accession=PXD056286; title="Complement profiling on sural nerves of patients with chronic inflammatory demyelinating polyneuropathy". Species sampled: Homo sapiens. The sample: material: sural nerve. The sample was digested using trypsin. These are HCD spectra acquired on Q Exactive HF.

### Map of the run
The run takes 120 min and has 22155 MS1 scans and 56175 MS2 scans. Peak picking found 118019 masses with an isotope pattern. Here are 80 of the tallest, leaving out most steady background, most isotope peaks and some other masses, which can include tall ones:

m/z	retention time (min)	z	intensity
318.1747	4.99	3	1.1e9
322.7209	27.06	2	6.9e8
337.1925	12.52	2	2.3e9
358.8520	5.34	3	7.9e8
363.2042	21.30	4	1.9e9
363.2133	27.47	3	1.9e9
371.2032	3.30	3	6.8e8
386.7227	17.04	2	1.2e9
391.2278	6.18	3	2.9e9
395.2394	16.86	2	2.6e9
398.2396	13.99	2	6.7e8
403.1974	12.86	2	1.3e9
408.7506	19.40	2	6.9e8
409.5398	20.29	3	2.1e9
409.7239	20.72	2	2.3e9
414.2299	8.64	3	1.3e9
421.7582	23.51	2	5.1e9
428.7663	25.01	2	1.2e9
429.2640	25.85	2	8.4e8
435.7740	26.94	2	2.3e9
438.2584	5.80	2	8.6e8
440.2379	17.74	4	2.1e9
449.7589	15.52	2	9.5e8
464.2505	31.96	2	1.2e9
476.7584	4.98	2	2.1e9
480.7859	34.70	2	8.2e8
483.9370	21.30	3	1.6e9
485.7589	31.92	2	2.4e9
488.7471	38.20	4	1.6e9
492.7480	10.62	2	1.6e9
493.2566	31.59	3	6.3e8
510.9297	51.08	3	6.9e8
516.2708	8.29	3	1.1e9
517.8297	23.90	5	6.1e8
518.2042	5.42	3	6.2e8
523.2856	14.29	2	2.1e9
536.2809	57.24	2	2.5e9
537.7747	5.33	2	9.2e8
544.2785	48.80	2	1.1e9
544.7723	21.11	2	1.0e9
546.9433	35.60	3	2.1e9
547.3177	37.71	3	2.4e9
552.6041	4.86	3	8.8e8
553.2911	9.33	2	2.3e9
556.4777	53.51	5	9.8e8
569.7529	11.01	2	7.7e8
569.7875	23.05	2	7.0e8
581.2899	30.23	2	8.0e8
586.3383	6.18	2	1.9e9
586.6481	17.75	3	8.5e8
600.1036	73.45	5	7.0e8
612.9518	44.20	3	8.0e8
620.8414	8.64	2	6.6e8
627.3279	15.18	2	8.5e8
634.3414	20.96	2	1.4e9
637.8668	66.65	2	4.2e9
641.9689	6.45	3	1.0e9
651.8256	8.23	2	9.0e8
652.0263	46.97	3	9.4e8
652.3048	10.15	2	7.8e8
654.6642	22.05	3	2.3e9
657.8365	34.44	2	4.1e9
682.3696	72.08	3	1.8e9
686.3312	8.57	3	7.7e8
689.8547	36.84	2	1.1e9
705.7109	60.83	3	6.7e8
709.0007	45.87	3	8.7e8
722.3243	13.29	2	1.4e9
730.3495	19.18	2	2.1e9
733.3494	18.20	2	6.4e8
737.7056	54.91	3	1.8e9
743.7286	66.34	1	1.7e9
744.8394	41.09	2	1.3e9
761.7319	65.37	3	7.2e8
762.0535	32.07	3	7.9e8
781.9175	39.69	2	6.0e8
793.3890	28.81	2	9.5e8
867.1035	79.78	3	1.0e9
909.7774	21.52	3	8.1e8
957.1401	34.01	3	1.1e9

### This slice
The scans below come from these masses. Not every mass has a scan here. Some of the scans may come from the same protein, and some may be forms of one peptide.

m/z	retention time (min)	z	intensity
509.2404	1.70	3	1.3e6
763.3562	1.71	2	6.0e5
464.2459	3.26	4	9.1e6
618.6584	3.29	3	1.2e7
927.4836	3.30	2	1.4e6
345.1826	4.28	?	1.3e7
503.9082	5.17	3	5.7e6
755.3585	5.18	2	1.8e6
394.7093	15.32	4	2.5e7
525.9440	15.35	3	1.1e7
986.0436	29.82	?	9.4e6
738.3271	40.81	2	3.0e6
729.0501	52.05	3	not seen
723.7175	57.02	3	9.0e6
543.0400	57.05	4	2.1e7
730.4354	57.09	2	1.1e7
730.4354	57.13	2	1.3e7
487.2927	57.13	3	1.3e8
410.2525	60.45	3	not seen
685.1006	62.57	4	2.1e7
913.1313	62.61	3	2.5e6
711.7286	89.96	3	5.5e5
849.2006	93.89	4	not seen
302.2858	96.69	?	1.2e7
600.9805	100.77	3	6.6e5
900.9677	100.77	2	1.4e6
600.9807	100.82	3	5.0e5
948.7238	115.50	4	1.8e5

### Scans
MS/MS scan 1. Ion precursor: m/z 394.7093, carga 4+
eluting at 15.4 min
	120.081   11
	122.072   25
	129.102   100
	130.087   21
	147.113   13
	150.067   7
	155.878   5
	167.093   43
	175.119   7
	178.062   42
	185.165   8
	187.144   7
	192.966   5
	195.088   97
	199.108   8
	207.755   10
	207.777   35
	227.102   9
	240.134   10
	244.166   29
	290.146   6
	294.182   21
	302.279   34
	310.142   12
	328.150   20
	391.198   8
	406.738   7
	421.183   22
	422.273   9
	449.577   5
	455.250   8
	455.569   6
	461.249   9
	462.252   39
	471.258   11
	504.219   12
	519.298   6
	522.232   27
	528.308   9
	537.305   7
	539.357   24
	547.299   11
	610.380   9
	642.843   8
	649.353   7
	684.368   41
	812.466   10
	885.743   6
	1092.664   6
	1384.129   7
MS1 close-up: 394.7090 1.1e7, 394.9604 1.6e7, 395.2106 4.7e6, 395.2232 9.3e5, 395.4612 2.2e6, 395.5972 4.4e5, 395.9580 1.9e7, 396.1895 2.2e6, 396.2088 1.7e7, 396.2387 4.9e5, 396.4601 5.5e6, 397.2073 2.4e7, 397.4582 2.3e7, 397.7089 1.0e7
Fragment matches: 147.113 -> y1 +K | 294.182 -> y2 +F | 422.273 -> y3 +K | 537.305 -> y4 +D | 684.368 -> y5 +F | 812.466 -> y6 +K | 406.738 -> y6++ | 471.258 -> y7++ +E | 642.843 -> y10++ +ETL | 461.249 -> y11+++ +P | 195.088 -> b2 +GH | 421.183 -> b4 +PE | 522.232 -> b5 +T | 129.102 -> y1-H2O | 130.087 -> y1-NH3 | 519.298 -> y4-H2O | 462.252 -> y7-H2O++ | 504.219 -> b5-H2O | 167.093 -> a2 | 199.108 -> int(PE-CO) | 227.102 -> int(PE) | 310.142 -> int(PET-H2O) | 328.150 -> int(PET) | 391.198 -> int(KFD) | 120.081 -> F immonium
Possible identities:
1. GHPETLEKFDKFK (confidence 99%)

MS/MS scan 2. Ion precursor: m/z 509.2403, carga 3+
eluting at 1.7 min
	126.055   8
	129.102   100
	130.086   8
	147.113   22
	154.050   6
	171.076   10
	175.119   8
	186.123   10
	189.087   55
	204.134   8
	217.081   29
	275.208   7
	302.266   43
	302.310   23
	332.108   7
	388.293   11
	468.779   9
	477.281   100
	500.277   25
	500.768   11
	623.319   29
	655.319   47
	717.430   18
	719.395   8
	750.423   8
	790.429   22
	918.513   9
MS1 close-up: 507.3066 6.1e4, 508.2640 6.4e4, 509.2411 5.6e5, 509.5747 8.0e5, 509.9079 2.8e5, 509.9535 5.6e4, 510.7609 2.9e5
Fragment matches: 147.113 -> y1 +K | 275.208 -> y2 +K | 388.293 -> y3 +L | 719.395 -> y6 +SED | 790.429 -> y7 +A | 918.513 -> y8 +K | 655.319 -> y11++ +DEM[Oxidation] | 217.081 -> b2 +SE | 332.108 -> b3 +D | 129.102 -> y1-H2O | 130.086 -> y1-NH3 | 623.319 -> y11-CH4SO++ | 189.087 -> a2
Possible identities:
1. SEDEM[Oxidation]KASEDLKK (confidence 99%)

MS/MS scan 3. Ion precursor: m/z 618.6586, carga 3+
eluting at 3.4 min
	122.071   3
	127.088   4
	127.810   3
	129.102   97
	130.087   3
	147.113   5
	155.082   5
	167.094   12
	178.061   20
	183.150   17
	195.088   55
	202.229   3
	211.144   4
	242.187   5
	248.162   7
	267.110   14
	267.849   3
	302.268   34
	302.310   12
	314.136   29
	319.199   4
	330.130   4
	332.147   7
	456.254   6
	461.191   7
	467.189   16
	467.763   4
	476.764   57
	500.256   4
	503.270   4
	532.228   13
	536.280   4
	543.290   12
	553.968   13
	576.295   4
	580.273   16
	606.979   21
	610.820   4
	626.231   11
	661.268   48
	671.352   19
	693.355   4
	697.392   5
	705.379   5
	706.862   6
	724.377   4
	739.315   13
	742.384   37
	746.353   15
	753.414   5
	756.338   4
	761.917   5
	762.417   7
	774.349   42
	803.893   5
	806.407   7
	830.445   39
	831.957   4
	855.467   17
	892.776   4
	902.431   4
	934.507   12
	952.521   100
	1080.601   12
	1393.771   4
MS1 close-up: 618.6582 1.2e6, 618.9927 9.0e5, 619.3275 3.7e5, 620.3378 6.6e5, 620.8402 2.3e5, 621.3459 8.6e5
Fragment matches: 147.113 -> y1 +K | 248.162 -> y2 +T | 319.199 -> y3 +A | 456.254 -> y4 +H | 543.290 -> y5 +S | 671.352 -> y6 +Q | 742.384 -> y7 +A | 855.467 -> y8 +L | 952.521 -> y9 +P | 476.764 -> y9++ | 1080.601 -> y10 +K | 1393.771 -> y13 +AEI | 697.392 -> y13++ | 761.917 -> y14++ +E | 830.445 -> y15++ +H | 553.968 -> y15+++ | 195.088 -> b2 +GH | 332.147 -> b3 +H | 461.191 -> b4 +E | 532.228 -> b5 +A | 661.268 -> b6 +E | 774.349 -> b7 +I | 902.431 -> b8 +K | 500.256 -> b9++ +P | 803.893 -> b15++ | 129.102 -> y1-H2O | 130.087 -> y1-NH3 | 724.377 -> y7-H2O | 934.507 -> y9-H2O | 467.763 -> y9-H2O++ | 753.414 -> y14-NH3++ | 314.136 -> b3-H2O | 756.338 -> b7-H2O | 167.094 -> a2 | 746.353 -> a7 | 183.150 -> int(PL-CO) | 211.144 -> int(PL) | 242.187 -> int(IK) | 267.110 -> int(HE) | 330.130 -> int(EAE) | 467.189 -> int(HEAE) | 762.417 -> y14++ isotope
Possible identities:
1. GHHEAEIKPLAQSHATK (confidence 95%)
2. GHHEAELKPLAQSHATK (confidence 5%)

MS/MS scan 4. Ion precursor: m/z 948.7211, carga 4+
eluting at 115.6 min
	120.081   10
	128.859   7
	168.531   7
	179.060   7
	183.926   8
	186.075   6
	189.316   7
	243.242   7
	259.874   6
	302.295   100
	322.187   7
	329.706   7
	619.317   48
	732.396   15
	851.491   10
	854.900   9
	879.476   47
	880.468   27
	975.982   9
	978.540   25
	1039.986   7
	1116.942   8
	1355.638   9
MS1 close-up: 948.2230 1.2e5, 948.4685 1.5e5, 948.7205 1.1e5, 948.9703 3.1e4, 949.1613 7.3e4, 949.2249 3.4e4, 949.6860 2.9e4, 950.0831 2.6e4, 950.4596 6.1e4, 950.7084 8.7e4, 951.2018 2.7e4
Fragment matches: 322.187 -> y2 +FR | 619.317 -> y5 +PAE | 732.396 -> y6 +I | 879.476 -> y7 +F | 978.540 -> y8 +V | 1039.986 -> b20++ | 120.081 -> F immonium
Possible identities:
1. SSIM[Oxidation]AFAIGNKGADQAELEEIAFDSSLVFIPAEFR as its M+2 isotope (confidence 35%)
2. SSIM[Oxidation]AFAIGN[Deamidated]KGADQAELEEIAFDSSLVFIPAEFR as its M+1 isotope (confidence 20%)
3. SSIM[Oxidation]AFAIGNKGADQ[Deamidated]AELEEIAFDSSLVFIPAEFR as its M+1 isotope (confidence 5%)

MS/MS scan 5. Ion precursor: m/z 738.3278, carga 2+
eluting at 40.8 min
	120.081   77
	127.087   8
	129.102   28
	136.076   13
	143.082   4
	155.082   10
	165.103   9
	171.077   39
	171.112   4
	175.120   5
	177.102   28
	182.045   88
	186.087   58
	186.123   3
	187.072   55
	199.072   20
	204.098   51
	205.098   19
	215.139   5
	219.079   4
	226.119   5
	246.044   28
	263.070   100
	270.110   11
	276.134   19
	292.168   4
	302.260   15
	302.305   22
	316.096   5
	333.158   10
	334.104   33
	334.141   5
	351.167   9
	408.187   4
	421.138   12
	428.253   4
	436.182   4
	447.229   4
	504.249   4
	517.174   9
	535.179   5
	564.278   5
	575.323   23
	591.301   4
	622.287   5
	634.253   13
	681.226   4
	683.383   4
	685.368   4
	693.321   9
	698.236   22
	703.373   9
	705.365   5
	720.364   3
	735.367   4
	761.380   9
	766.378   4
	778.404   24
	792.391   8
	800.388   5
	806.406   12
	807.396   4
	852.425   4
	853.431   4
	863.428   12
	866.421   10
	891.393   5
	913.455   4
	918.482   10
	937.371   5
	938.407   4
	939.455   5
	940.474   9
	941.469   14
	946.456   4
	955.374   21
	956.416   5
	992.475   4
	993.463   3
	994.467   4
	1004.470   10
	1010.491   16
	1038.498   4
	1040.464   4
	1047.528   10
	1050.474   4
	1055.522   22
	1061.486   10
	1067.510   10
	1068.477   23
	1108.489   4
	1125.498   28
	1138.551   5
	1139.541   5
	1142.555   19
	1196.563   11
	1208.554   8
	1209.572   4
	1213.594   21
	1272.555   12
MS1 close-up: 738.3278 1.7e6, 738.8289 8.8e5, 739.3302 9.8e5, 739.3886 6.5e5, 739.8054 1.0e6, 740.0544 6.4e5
Fragment matches: 204.098 -> y2 +QG | 351.167 -> y3 +F | 408.187 -> y4 +G | 778.404 -> y7 +KEL | 941.469 -> y8 +Y | 1055.522 -> y9 +N | 1142.555 -> y10 +S | 1213.594 -> y11 +A | 263.070 -> b2 +DM[Oxidation] | 334.104 -> b3 +A | 421.138 -> b4 +S | 535.179 -> b5 +N | 698.236 -> b6 +Y | 955.374 -> b8 +KE | 1068.477 -> b9 +L | 1125.498 -> b10 +G | 1272.555 -> b11 +F | 186.087 -> y2-H2O | 187.072 -> y2-NH3 | 333.158 -> y3-H2O | 334.141 -> y3-NH3 | 504.249 -> y5-NH3 | 761.380 -> y7-NH3 | 1038.498 -> y9-NH3 | 1196.563 -> y11-NH3 | 199.072 -> b2-CH4SO | 270.110 -> b3-CH4SO | 316.096 -> b3-H2O | 517.174 -> b5-H2O | 681.226 -> b6-NH3 | 937.371 -> b8-H2O | 1004.470 -> b9-CH4SO | 1050.474 -> b9-H2O | 1061.486 -> b10-CH4SO | 1208.554 -> b11-CH4SO | 1040.464 -> a9 | 171.112 -> int(LG) | 177.102 -> int(GF-CO) | 205.098 -> int(GF) | 219.079 -> int(M[Oxidation]A) | 276.134 -> int(FQ) | 428.253 -> int(KELG) | 436.182 -> int(ASNY) | 120.081 -> F immonium | 136.076 -> Y immonium
Possible identities:
1. DM[Oxidation]ASNYKELGFQG (confidence 99%)

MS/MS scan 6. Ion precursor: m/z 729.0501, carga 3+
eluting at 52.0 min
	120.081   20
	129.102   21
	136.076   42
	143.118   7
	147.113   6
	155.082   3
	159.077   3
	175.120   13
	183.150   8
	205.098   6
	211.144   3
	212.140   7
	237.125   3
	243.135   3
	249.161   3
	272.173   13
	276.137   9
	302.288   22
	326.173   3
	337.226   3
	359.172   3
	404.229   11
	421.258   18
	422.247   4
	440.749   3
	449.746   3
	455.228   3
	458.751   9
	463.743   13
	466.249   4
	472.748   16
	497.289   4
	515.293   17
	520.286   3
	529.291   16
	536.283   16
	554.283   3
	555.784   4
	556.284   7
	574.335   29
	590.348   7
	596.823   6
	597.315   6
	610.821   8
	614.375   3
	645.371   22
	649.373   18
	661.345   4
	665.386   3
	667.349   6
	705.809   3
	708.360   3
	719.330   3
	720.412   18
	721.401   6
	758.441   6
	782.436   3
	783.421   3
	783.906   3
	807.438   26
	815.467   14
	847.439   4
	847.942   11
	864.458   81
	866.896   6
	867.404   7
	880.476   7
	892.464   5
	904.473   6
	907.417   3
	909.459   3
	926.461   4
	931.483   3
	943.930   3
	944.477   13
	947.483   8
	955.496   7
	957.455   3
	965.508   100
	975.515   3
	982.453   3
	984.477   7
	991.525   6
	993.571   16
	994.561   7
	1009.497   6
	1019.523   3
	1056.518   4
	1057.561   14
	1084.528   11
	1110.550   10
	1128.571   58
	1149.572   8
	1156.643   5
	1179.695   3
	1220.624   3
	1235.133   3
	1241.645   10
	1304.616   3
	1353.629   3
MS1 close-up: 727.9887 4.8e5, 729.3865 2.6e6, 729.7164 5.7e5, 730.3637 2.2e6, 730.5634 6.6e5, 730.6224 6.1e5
Fragment matches: 175.120 -> y1 +R | 421.258 -> y3 +FV | 536.283 -> y4 +D | 649.373 -> y5 +L | 720.412 -> y6 +A | 807.438 -> y7 +S | 864.458 -> y8 +G | 965.508 -> y9 +T | 1128.571 -> y10 +Y | 1241.645 -> y11 +L | 955.496 -> y18++ | 276.137 -> b2 +KM[Oxidation] | 404.229 -> b3 +K | 614.375 -> b5 +PL | 944.477 -> b9 | 472.748 -> b9++ | 1057.561 -> b10 +L | 529.291 -> b10++ | 1220.624 -> b11 +Y | 610.821 -> b11++ | 661.345 -> b12++ +T | 847.439 -> y8-NH3 | 947.483 -> y9-H2O | 1110.550 -> y10-H2O | 555.784 -> y10-H2O++ | 556.284 -> y10-NH3++ | 212.140 -> b2-CH4SO | 926.461 -> b9-H2O | 463.743 -> b9-H2O++ | 993.571 -> b10-CH4SO | 520.286 -> b10-H2O++ | 1156.643 -> b11-CH4SO | 159.077 -> int(SA) | 183.150 -> int(PL-CO) | 211.144 -> int(PL) | 326.173 -> int(PLD) | 120.081 -> F immonium | 136.076 -> Y immonium
Possible identities:
1. KM[Oxidation]KPLDGSALYTGSALDFVR (confidence 99%)

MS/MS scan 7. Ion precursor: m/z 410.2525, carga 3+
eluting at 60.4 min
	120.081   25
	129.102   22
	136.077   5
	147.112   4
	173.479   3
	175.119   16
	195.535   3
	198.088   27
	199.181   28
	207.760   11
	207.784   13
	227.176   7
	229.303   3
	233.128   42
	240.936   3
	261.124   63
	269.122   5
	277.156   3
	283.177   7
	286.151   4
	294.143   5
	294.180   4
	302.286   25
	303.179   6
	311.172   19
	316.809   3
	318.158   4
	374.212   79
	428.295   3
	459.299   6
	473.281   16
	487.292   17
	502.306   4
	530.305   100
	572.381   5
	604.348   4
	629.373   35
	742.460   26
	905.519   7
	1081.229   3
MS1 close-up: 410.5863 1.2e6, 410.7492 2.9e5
Fragment matches: 175.119 -> y1 +R | 303.179 -> y2 +Q | 374.212 -> y3 +A | 473.281 -> y4 +V | 530.305 -> y5 +G | 629.373 -> y6 +V | 742.460 -> y7 +I | 905.519 -> y8 +Y | 227.176 -> b2 +LL | 487.292 -> b4 +PY | 286.151 -> y2-NH3 | 199.181 -> a2 | 459.299 -> a4 | 233.128 -> int(PY-CO) | 261.124 -> int(PY) | 277.156 -> int(YI) | 136.077 -> Y immonium
Possible identities:
1. LLPYIVGVAQR (confidence 99%)

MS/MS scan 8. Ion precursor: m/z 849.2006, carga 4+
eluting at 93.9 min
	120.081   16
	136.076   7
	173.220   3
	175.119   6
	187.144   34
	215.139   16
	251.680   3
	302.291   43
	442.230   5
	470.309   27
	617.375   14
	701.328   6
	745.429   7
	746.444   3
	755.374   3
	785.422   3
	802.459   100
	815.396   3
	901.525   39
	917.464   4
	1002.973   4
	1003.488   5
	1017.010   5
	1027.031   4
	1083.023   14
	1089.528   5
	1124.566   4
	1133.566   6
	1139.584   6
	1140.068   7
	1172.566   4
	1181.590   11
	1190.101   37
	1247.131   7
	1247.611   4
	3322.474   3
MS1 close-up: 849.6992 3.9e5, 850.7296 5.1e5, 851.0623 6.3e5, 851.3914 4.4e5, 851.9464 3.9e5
Fragment matches: 175.119 -> y1 +R | 470.309 -> y4 +PVV | 617.375 -> y5 +F | 745.429 -> y6 +Q | 802.459 -> y7 +G | 901.525 -> y8 +V | 215.139 -> b2 +TL | 1190.101 -> b22++ | 785.422 -> y7-NH3 | 442.230 -> b5-H2O | 1017.010 -> b18-NH3++ | 1124.566 -> b21-NH3++ | 1181.590 -> b22-NH3++ | 187.144 -> a2 | 120.081 -> F immonium
Possible identities:
1. TLSGTPEESKRDILFLFDGSANLVGQFPVVR as its M+1 isotope (confidence 75%)
2. TLSGTPEESKRDILFLFDGSAN[Deamidated]LVGQFPVVR (confidence 10%)

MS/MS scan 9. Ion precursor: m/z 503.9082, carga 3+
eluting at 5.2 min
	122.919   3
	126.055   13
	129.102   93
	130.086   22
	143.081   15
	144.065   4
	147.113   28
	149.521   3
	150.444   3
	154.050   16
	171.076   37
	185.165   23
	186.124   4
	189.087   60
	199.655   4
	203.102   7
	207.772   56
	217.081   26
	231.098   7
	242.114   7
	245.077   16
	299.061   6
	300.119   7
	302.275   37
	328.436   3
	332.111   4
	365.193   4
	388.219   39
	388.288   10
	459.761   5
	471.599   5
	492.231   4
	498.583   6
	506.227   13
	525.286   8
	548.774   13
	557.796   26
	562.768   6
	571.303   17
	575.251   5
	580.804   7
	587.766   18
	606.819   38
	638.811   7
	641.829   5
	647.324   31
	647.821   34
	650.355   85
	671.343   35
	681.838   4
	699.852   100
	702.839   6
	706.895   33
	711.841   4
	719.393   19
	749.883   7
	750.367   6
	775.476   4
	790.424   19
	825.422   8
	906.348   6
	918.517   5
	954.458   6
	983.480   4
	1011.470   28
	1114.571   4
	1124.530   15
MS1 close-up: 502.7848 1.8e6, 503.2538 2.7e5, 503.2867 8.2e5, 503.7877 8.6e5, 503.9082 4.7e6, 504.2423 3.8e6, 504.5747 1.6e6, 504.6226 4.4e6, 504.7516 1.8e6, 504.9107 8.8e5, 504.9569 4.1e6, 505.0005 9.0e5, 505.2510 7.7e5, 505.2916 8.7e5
Against scan 2, this peptide measures about 16.00 Da lighter. Shared peaks include that scan's b2, b3, y1, y3, y6, y7 and y8. Moved by the same mass, divided by the ion's charge: that scan's y11++ to 647.324.
Fragment matches: 147.113 -> y1 +K | 388.288 -> y3 +LK | 719.393 -> y6 +SED | 790.424 -> y7 +A | 918.517 -> y8 +K | 459.761 -> y8++ | 525.286 -> y9++ +M | 647.324 -> y11++ +DE | 711.841 -> y12++ +E | 217.081 -> b2 +SE | 332.111 -> b3 +D | 129.102 -> y1-H2O | 130.086 -> y1-NH3 | 580.804 -> y10-H2O++ | 638.811 -> y11-NH3++ | 702.839 -> y12-H2O++ | 189.087 -> a2 | 647.821 -> y11++ isotope
Possible identities:
1. SEDEMKASEDLKK (confidence 99%)

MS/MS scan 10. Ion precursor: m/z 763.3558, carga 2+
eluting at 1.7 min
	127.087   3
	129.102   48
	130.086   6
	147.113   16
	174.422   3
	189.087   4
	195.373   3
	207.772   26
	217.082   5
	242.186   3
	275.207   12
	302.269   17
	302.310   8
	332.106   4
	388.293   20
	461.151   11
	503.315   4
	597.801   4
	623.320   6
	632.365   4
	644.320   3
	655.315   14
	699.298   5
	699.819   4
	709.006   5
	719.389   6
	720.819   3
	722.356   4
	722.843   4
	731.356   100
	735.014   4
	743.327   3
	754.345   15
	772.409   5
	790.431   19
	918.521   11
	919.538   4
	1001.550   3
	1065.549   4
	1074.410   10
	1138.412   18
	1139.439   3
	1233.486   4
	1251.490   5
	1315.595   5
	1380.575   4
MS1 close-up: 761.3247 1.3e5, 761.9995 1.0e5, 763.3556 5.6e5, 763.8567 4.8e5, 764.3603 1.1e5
The same neutral mass as scan 2, in a different charge state and at about the same time. The peaks in common include scan 2's b3, y1, y2, y3, y6, y7, y8 and y11++.
Fragment matches: 147.113 -> y1 +K | 275.207 -> y2 +K | 388.293 -> y3 +L | 503.315 -> y4 +D | 632.365 -> y5 +E | 719.389 -> y6 +S | 790.431 -> y7 +A | 918.521 -> y8 +K | 1065.549 -> y9 +M[Oxidation] | 597.801 -> y10++ +E | 655.315 -> y11++ +D | 217.082 -> b2 +SE | 332.106 -> b3 +D | 461.151 -> b4 +E | 1138.412 -> b10 | 1251.490 -> b11 +L | 129.102 -> y1-H2O | 130.086 -> y1-NH3 | 772.409 -> y7-H2O | 1001.550 -> y9-CH4SO | 623.320 -> y11-CH4SO++ | 1074.410 -> b10-CH4SO | 1233.486 -> b11-H2O | 1315.595 -> b12-CH4SO | 189.087 -> a2 | 731.356 -> precursor-CH4SO++ | 754.345 -> precursor-H2O++ | 242.186 -> int(LK)
Possible identities:
1. SEDEM[Oxidation]KASEDLKK (confidence 99%)

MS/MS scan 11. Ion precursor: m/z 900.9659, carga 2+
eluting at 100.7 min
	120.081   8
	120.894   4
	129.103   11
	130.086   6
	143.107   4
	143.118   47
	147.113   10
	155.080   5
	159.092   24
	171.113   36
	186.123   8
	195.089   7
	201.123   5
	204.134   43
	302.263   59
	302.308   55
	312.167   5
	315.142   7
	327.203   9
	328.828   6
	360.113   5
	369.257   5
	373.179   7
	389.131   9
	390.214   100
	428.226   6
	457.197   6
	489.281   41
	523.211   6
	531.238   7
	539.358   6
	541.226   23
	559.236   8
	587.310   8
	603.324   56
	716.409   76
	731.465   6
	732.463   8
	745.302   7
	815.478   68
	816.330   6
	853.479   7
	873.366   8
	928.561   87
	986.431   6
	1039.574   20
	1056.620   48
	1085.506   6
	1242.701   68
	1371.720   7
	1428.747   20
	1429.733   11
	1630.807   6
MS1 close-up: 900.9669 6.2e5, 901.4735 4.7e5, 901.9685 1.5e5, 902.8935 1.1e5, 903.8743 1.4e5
Fragment matches: 147.113 -> y1 +K | 204.134 -> y2 +G | 390.214 -> y3 +W | 489.281 -> y4 +V | 603.324 -> y5 +N | 716.409 -> y6 +L | 815.478 -> y7 +V | 928.561 -> y8 +L | 1056.620 -> y9 +Q | 1242.701 -> y10 +W | 1428.747 -> y12 +GE | 1630.807 -> y14 +SD | 171.113 -> b2 +GL | 559.236 -> b6 | 873.366 -> b8 +WQ | 129.103 -> y1-H2O | 130.086 -> y1-NH3 | 186.123 -> y2-H2O | 541.226 -> b6-H2O | 143.118 -> a2 | 531.238 -> a6 | 201.123 -> int(LS) | 327.203 -> int(VLN) | 389.131 -> int(SDGE) | 159.092 -> W immonium
Possible identities:
1. GLSDGEWQLVLNVWGK (confidence 99%)

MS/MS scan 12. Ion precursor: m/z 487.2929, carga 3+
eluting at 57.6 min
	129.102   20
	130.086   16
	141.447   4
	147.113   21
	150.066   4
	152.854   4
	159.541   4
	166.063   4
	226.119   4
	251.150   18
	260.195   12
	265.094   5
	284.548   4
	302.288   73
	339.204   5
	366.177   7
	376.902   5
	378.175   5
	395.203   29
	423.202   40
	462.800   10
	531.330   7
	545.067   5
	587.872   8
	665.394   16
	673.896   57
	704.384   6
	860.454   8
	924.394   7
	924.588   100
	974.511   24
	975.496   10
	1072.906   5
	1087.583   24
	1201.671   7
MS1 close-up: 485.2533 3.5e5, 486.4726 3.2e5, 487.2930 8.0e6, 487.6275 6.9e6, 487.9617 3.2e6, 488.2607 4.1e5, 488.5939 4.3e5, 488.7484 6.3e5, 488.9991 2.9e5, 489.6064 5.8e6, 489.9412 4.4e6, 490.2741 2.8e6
Fragment matches: 147.113 -> y1 +K | 260.195 -> y2 +L | 924.588 -> y8 | 462.800 -> y8++ | 531.330 -> y9++ +H | 587.872 -> y10++ +L | 673.896 -> y12++ +GD | 1087.583 -> b10 | 129.102 -> y1-H2O | 130.086 -> y1-NH3 | 226.119 -> int(PQ) | 251.150 -> int(LH) | 339.204 -> int(PQI) | 366.177 -> int(DLH) | 423.202 -> int(GDLH)
Possible identities:
1. IGDLHPQIVNLLK (confidence 99%)

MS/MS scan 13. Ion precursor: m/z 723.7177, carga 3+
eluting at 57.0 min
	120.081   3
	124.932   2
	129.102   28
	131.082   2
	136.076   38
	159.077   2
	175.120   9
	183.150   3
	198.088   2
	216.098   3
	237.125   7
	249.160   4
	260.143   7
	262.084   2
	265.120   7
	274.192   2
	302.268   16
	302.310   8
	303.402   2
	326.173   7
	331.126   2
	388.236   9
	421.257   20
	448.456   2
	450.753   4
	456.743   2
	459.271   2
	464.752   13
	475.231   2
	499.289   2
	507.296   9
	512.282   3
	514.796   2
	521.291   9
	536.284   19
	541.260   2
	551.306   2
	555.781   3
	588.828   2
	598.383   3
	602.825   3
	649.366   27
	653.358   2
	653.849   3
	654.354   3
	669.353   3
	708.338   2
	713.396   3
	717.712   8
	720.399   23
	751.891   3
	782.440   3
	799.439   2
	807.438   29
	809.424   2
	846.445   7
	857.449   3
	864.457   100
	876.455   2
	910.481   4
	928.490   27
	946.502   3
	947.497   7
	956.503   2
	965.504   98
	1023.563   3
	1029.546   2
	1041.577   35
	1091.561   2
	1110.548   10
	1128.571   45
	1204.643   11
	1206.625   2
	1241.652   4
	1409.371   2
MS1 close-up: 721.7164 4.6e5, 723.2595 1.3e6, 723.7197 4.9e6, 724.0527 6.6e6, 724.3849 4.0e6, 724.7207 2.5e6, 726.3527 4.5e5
Relative to scan 6, the neutral mass is about 16.00 Da lighter. Shared peaks include that scan's y4, y5, y6, y7, y8, y9, y10 and y11. Shifted by that mass, divided by the ion's charge: that scan's b2 to 260.143, b3 to 388.236, b5 to 598.383, b9 to 928.490, b9++ to 464.752.
Fragment matches: 175.120 -> y1 +R | 274.192 -> y2 +V | 421.257 -> y3 +F | 536.284 -> y4 +D | 649.366 -> y5 +L | 720.399 -> y6 +A | 807.438 -> y7 +S | 864.457 -> y8 +G | 965.504 -> y9 +T | 1128.571 -> y10 +Y | 1241.652 -> y11 +L | 260.143 -> b2 +KM | 388.236 -> b3 +K | 598.383 -> b5 +PL | 713.396 -> b6 +D | 857.449 -> b8 +GS | 928.490 -> b9 +A | 464.752 -> b9++ | 1041.577 -> b10 +L | 521.291 -> b10++ | 1204.643 -> b11 +Y | 602.825 -> b11++ | 653.358 -> b12++ +T | 846.445 -> y8-H2O | 947.497 -> y9-H2O | 1110.548 -> y10-H2O | 555.781 -> y10-H2O++ | 946.502 -> y18-H2O++ | 910.481 -> b9-H2O | 1023.563 -> b10-H2O | 512.282 -> b10-H2O++ | 751.891 -> b15-H2O++ | 717.712 -> precursor-H2O+++ | 131.082 -> int(SA-CO) | 159.077 -> int(SA) | 198.088 -> int(GSA-H2O) | 216.098 -> int(GSA) | 237.125 -> int(YT-CO) | 265.120 -> int(YT) | 326.173 -> int(PLD) | 331.126 -> int(DGSA) | 541.260 -> int(PLDGSA) | 120.081 -> F immonium | 136.076 -> Y immonium
Possible identities:
1. KMKPLDGSALYTGSALDFVR (confidence 99%)

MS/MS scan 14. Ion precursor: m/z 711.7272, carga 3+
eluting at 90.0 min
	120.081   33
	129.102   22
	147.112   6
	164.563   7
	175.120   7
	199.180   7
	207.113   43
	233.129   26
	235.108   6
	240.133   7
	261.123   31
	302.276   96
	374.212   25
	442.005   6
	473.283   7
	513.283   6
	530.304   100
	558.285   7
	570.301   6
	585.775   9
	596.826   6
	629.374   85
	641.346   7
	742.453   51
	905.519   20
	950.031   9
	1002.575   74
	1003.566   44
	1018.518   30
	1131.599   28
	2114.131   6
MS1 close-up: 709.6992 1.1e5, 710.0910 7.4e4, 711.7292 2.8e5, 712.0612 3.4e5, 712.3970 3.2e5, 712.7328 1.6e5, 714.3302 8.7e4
Compared with scan 7, this peptide measures about 904.42 Da heavier. Recurring here: that scan's y1, y3, y4, y5, y6, y7 and y8. Shifted by that mass: that scan's b2 to 1131.599 (b10 here).
Fragment matches: 175.120 -> y1 +R | 374.212 -> y3 +AQ | 473.283 -> y4 +V | 530.304 -> y5 +G | 629.374 -> y6 +V | 742.453 -> y7 +I | 905.519 -> y8 +Y | 1002.575 -> y9 +P | 950.031 -> y17++ | 235.108 -> b2 +SF | 1018.518 -> b9 | 1131.599 -> b10 +L | 513.283 -> y5-NH3 | 207.113 -> a2 | 233.129 -> int(PY-CO) | 261.123 -> int(PY) | 120.081 -> F immonium
Possible identities:
1. SFGDLQEKLLPYIVGVAQR (confidence 99%)

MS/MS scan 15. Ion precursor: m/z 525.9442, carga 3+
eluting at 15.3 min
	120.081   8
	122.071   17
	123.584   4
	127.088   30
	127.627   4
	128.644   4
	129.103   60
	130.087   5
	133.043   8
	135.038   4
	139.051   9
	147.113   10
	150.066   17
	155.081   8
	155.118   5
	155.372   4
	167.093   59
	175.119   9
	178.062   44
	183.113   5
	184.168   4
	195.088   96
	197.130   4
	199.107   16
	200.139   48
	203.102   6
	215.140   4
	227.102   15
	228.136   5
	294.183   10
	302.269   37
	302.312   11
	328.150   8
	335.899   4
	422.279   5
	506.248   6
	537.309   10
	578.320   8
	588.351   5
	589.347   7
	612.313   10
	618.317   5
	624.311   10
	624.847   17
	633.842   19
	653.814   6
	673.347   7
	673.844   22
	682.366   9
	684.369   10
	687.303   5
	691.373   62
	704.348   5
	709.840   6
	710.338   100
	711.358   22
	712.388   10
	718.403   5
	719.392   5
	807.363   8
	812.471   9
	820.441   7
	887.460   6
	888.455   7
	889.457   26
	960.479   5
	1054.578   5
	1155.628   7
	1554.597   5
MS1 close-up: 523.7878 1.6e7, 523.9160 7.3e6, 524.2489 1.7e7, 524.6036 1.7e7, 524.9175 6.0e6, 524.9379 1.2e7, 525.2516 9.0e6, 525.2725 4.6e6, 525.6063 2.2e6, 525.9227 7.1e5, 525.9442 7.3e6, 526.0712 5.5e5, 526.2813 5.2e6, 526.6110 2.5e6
The same neutral mass as scan 1, in a different charge state and at about the same time. The peaks in common include that scan's b2, y1, y2, y3, y4, y5 and y6.
Fragment matches: 147.113 -> y1 +K | 294.183 -> y2 +F | 422.279 -> y3 +K | 537.309 -> y4 +D | 684.369 -> y5 +F | 812.471 -> y6 +K | 1054.578 -> y8 +LE | 1155.628 -> y9 +T | 578.320 -> y9++ | 691.373 -> y11++ +PE | 195.088 -> b2 +GH | 129.103 -> y1-H2O | 130.087 -> y1-NH3 | 633.842 -> y10-H2O++ | 682.366 -> y11-H2O++ | 167.093 -> a2 | 328.150 -> int(PET) | 120.081 -> F immonium
Possible identities:
1. GHPETLEKFDKFK (confidence 99%)

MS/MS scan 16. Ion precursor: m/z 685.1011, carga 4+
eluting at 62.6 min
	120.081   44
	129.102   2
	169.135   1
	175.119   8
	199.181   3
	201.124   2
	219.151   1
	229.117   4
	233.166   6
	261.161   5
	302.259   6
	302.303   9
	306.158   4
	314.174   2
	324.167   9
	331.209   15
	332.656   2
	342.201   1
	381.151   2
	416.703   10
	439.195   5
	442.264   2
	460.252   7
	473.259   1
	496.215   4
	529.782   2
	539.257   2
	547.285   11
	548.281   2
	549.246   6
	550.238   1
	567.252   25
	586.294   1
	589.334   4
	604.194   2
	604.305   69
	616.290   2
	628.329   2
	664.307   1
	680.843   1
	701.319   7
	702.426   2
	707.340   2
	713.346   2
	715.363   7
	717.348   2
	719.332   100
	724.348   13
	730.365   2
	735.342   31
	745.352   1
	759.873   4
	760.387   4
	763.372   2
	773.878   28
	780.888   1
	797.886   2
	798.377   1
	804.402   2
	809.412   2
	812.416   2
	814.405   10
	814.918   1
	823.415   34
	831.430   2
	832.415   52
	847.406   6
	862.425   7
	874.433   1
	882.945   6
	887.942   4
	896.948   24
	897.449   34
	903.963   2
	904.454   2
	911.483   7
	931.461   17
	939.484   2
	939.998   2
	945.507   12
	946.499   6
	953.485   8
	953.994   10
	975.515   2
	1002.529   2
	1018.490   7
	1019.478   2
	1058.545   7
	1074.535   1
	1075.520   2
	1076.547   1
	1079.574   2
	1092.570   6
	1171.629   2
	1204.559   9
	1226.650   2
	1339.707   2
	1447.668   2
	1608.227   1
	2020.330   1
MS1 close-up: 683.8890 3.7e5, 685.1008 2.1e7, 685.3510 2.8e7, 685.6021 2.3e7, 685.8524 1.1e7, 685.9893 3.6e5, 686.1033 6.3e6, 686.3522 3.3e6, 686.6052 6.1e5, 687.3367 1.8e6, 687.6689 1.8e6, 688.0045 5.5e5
Fragment matches: 175.119 -> y1 +R | 331.209 -> y3 +GV | 460.252 -> y4 +E | 547.285 -> y5 +S | 604.305 -> y6 +G | 719.332 -> y7 +D | 832.415 -> y8 +L | 945.507 -> y9 +L | 473.259 -> y9++ | 1092.570 -> y10 +F | 903.963 -> y17++ | 324.167 -> b3 +SVH | 439.195 -> b4 +N[Deamidated] | 496.215 -> b5 +G | 567.252 -> b6 +A | 664.307 -> b7 +P | 332.656 -> b7++ | 735.342 -> b8 +A | 416.703 -> b9++ +P | 931.461 -> b10 +V | 1018.490 -> b11 +S | 1075.520 -> b12 +G | 1204.559 -> b13 +E | 1447.668 -> b15 +KD | 724.348 -> b15++ | 773.878 -> b16++ +V | 823.415 -> b17++ +V | 896.948 -> b18++ +F | 953.485 -> b19++ +L | 586.294 -> y6-H2O | 701.319 -> y7-H2O | 814.405 -> y8-H2O | 306.158 -> b3-H2O | 549.246 -> b6-H2O | 887.942 -> b18-H2O++ | 1058.545 -> b21-H2O++ | 539.257 -> a6 | 680.843 -> precursor-NH3++++ | 201.124 -> int(LD-CO) | 229.117 -> int(LD) | 233.166 -> int(FL-CO) | 261.161 -> int(FL) | 342.201 -> int(LLD) | 381.151 -> int(HN[Deamidated]GA) | 442.264 -> int(KDVV) | 120.081 -> F immonium | 897.449 -> b18++ isotope | 953.994 -> b19++ isotope
Possible identities:
1. SVHN[Deamidated]GAPAPVSGEKDVVFLLDGSEGVR (confidence 99%)

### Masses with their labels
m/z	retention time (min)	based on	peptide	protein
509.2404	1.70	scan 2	SEDEM[Oxidation]KASEDLKK	MB
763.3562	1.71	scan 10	SEDEM[Oxidation]KASEDLKK	MB
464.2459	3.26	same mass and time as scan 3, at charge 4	GHHEAEIKPLAQSHATK	MB
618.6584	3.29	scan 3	GHHEAEIKPLAQSHATK	MB
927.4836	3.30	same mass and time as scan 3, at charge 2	GHHEAEIKPLAQSHATK	MB
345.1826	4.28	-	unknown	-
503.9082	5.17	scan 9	SEDEMKASEDLKK	MB
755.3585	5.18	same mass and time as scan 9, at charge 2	SEDEMKASEDLKK	MB
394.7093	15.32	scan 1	GHPETLEKFDKFK	MB
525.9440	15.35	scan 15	GHPETLEKFDKFK	MB
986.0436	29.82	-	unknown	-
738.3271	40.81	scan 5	DM[Oxidation]ASNYKELGFQG	MB
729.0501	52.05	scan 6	KM[Oxidation]KPLDGSALYTGSALDFVR	COL6A3
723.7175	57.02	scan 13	KMKPLDGSALYTGSALDFVR	COL6A3
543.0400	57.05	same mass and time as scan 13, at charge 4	KMKPLDGSALYTGSALDFVR	COL6A3
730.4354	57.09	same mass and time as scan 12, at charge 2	IGDLHPQIVNLLK	COL6A3
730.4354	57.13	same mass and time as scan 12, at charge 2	IGDLHPQIVNLLK	COL6A3
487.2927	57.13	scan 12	IGDLHPQIVNLLK	COL6A3
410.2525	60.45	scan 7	LLPYIVGVAQR	COL6A3
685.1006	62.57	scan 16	SVHN[Deamidated]GAPAPVSGEKDVVFLLDGSEGVR	COL6A3
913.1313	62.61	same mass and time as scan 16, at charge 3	SVHN[Deamidated]GAPAPVSGEKDVVFLLDGSEGVR	COL6A3
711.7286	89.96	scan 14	SFGDLQEKLLPYIVGVAQR	COL6A3
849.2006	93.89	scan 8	TLSGTPEESKRDILFLFDGSANLVGQFPVVR as its M+1 isotope (uncertain)	a variant or close relative of COL6A3
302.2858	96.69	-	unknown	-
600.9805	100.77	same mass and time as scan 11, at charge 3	GLSDGEWQLVLNVWGK	MB
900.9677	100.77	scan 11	GLSDGEWQLVLNVWGK	MB
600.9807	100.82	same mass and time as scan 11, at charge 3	GLSDGEWQLVLNVWGK	MB
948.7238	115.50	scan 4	SSIM[Oxidation]AFAIGNKGADQAELEEIAFDSSLVFIPAEFR as its M+2 isotope (only a guess)	COL6A3, if the peptide is right

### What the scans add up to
- Scans 1, 2, 3, 5, 9, 10, 11 and 15: 5 peptides of Myoglobin (MB, P02144). These scans cover residues 2-17, 36-48, 52-64, 81-97 and 142-154 of its 154 residues.
- Scans 6, 7, 8, 12, 13, 14 and 16: 6 peptides of Collagen alpha-3(VI) chain (COL6A3, P12111) or of its close relatives. Scan 4 may belong here too.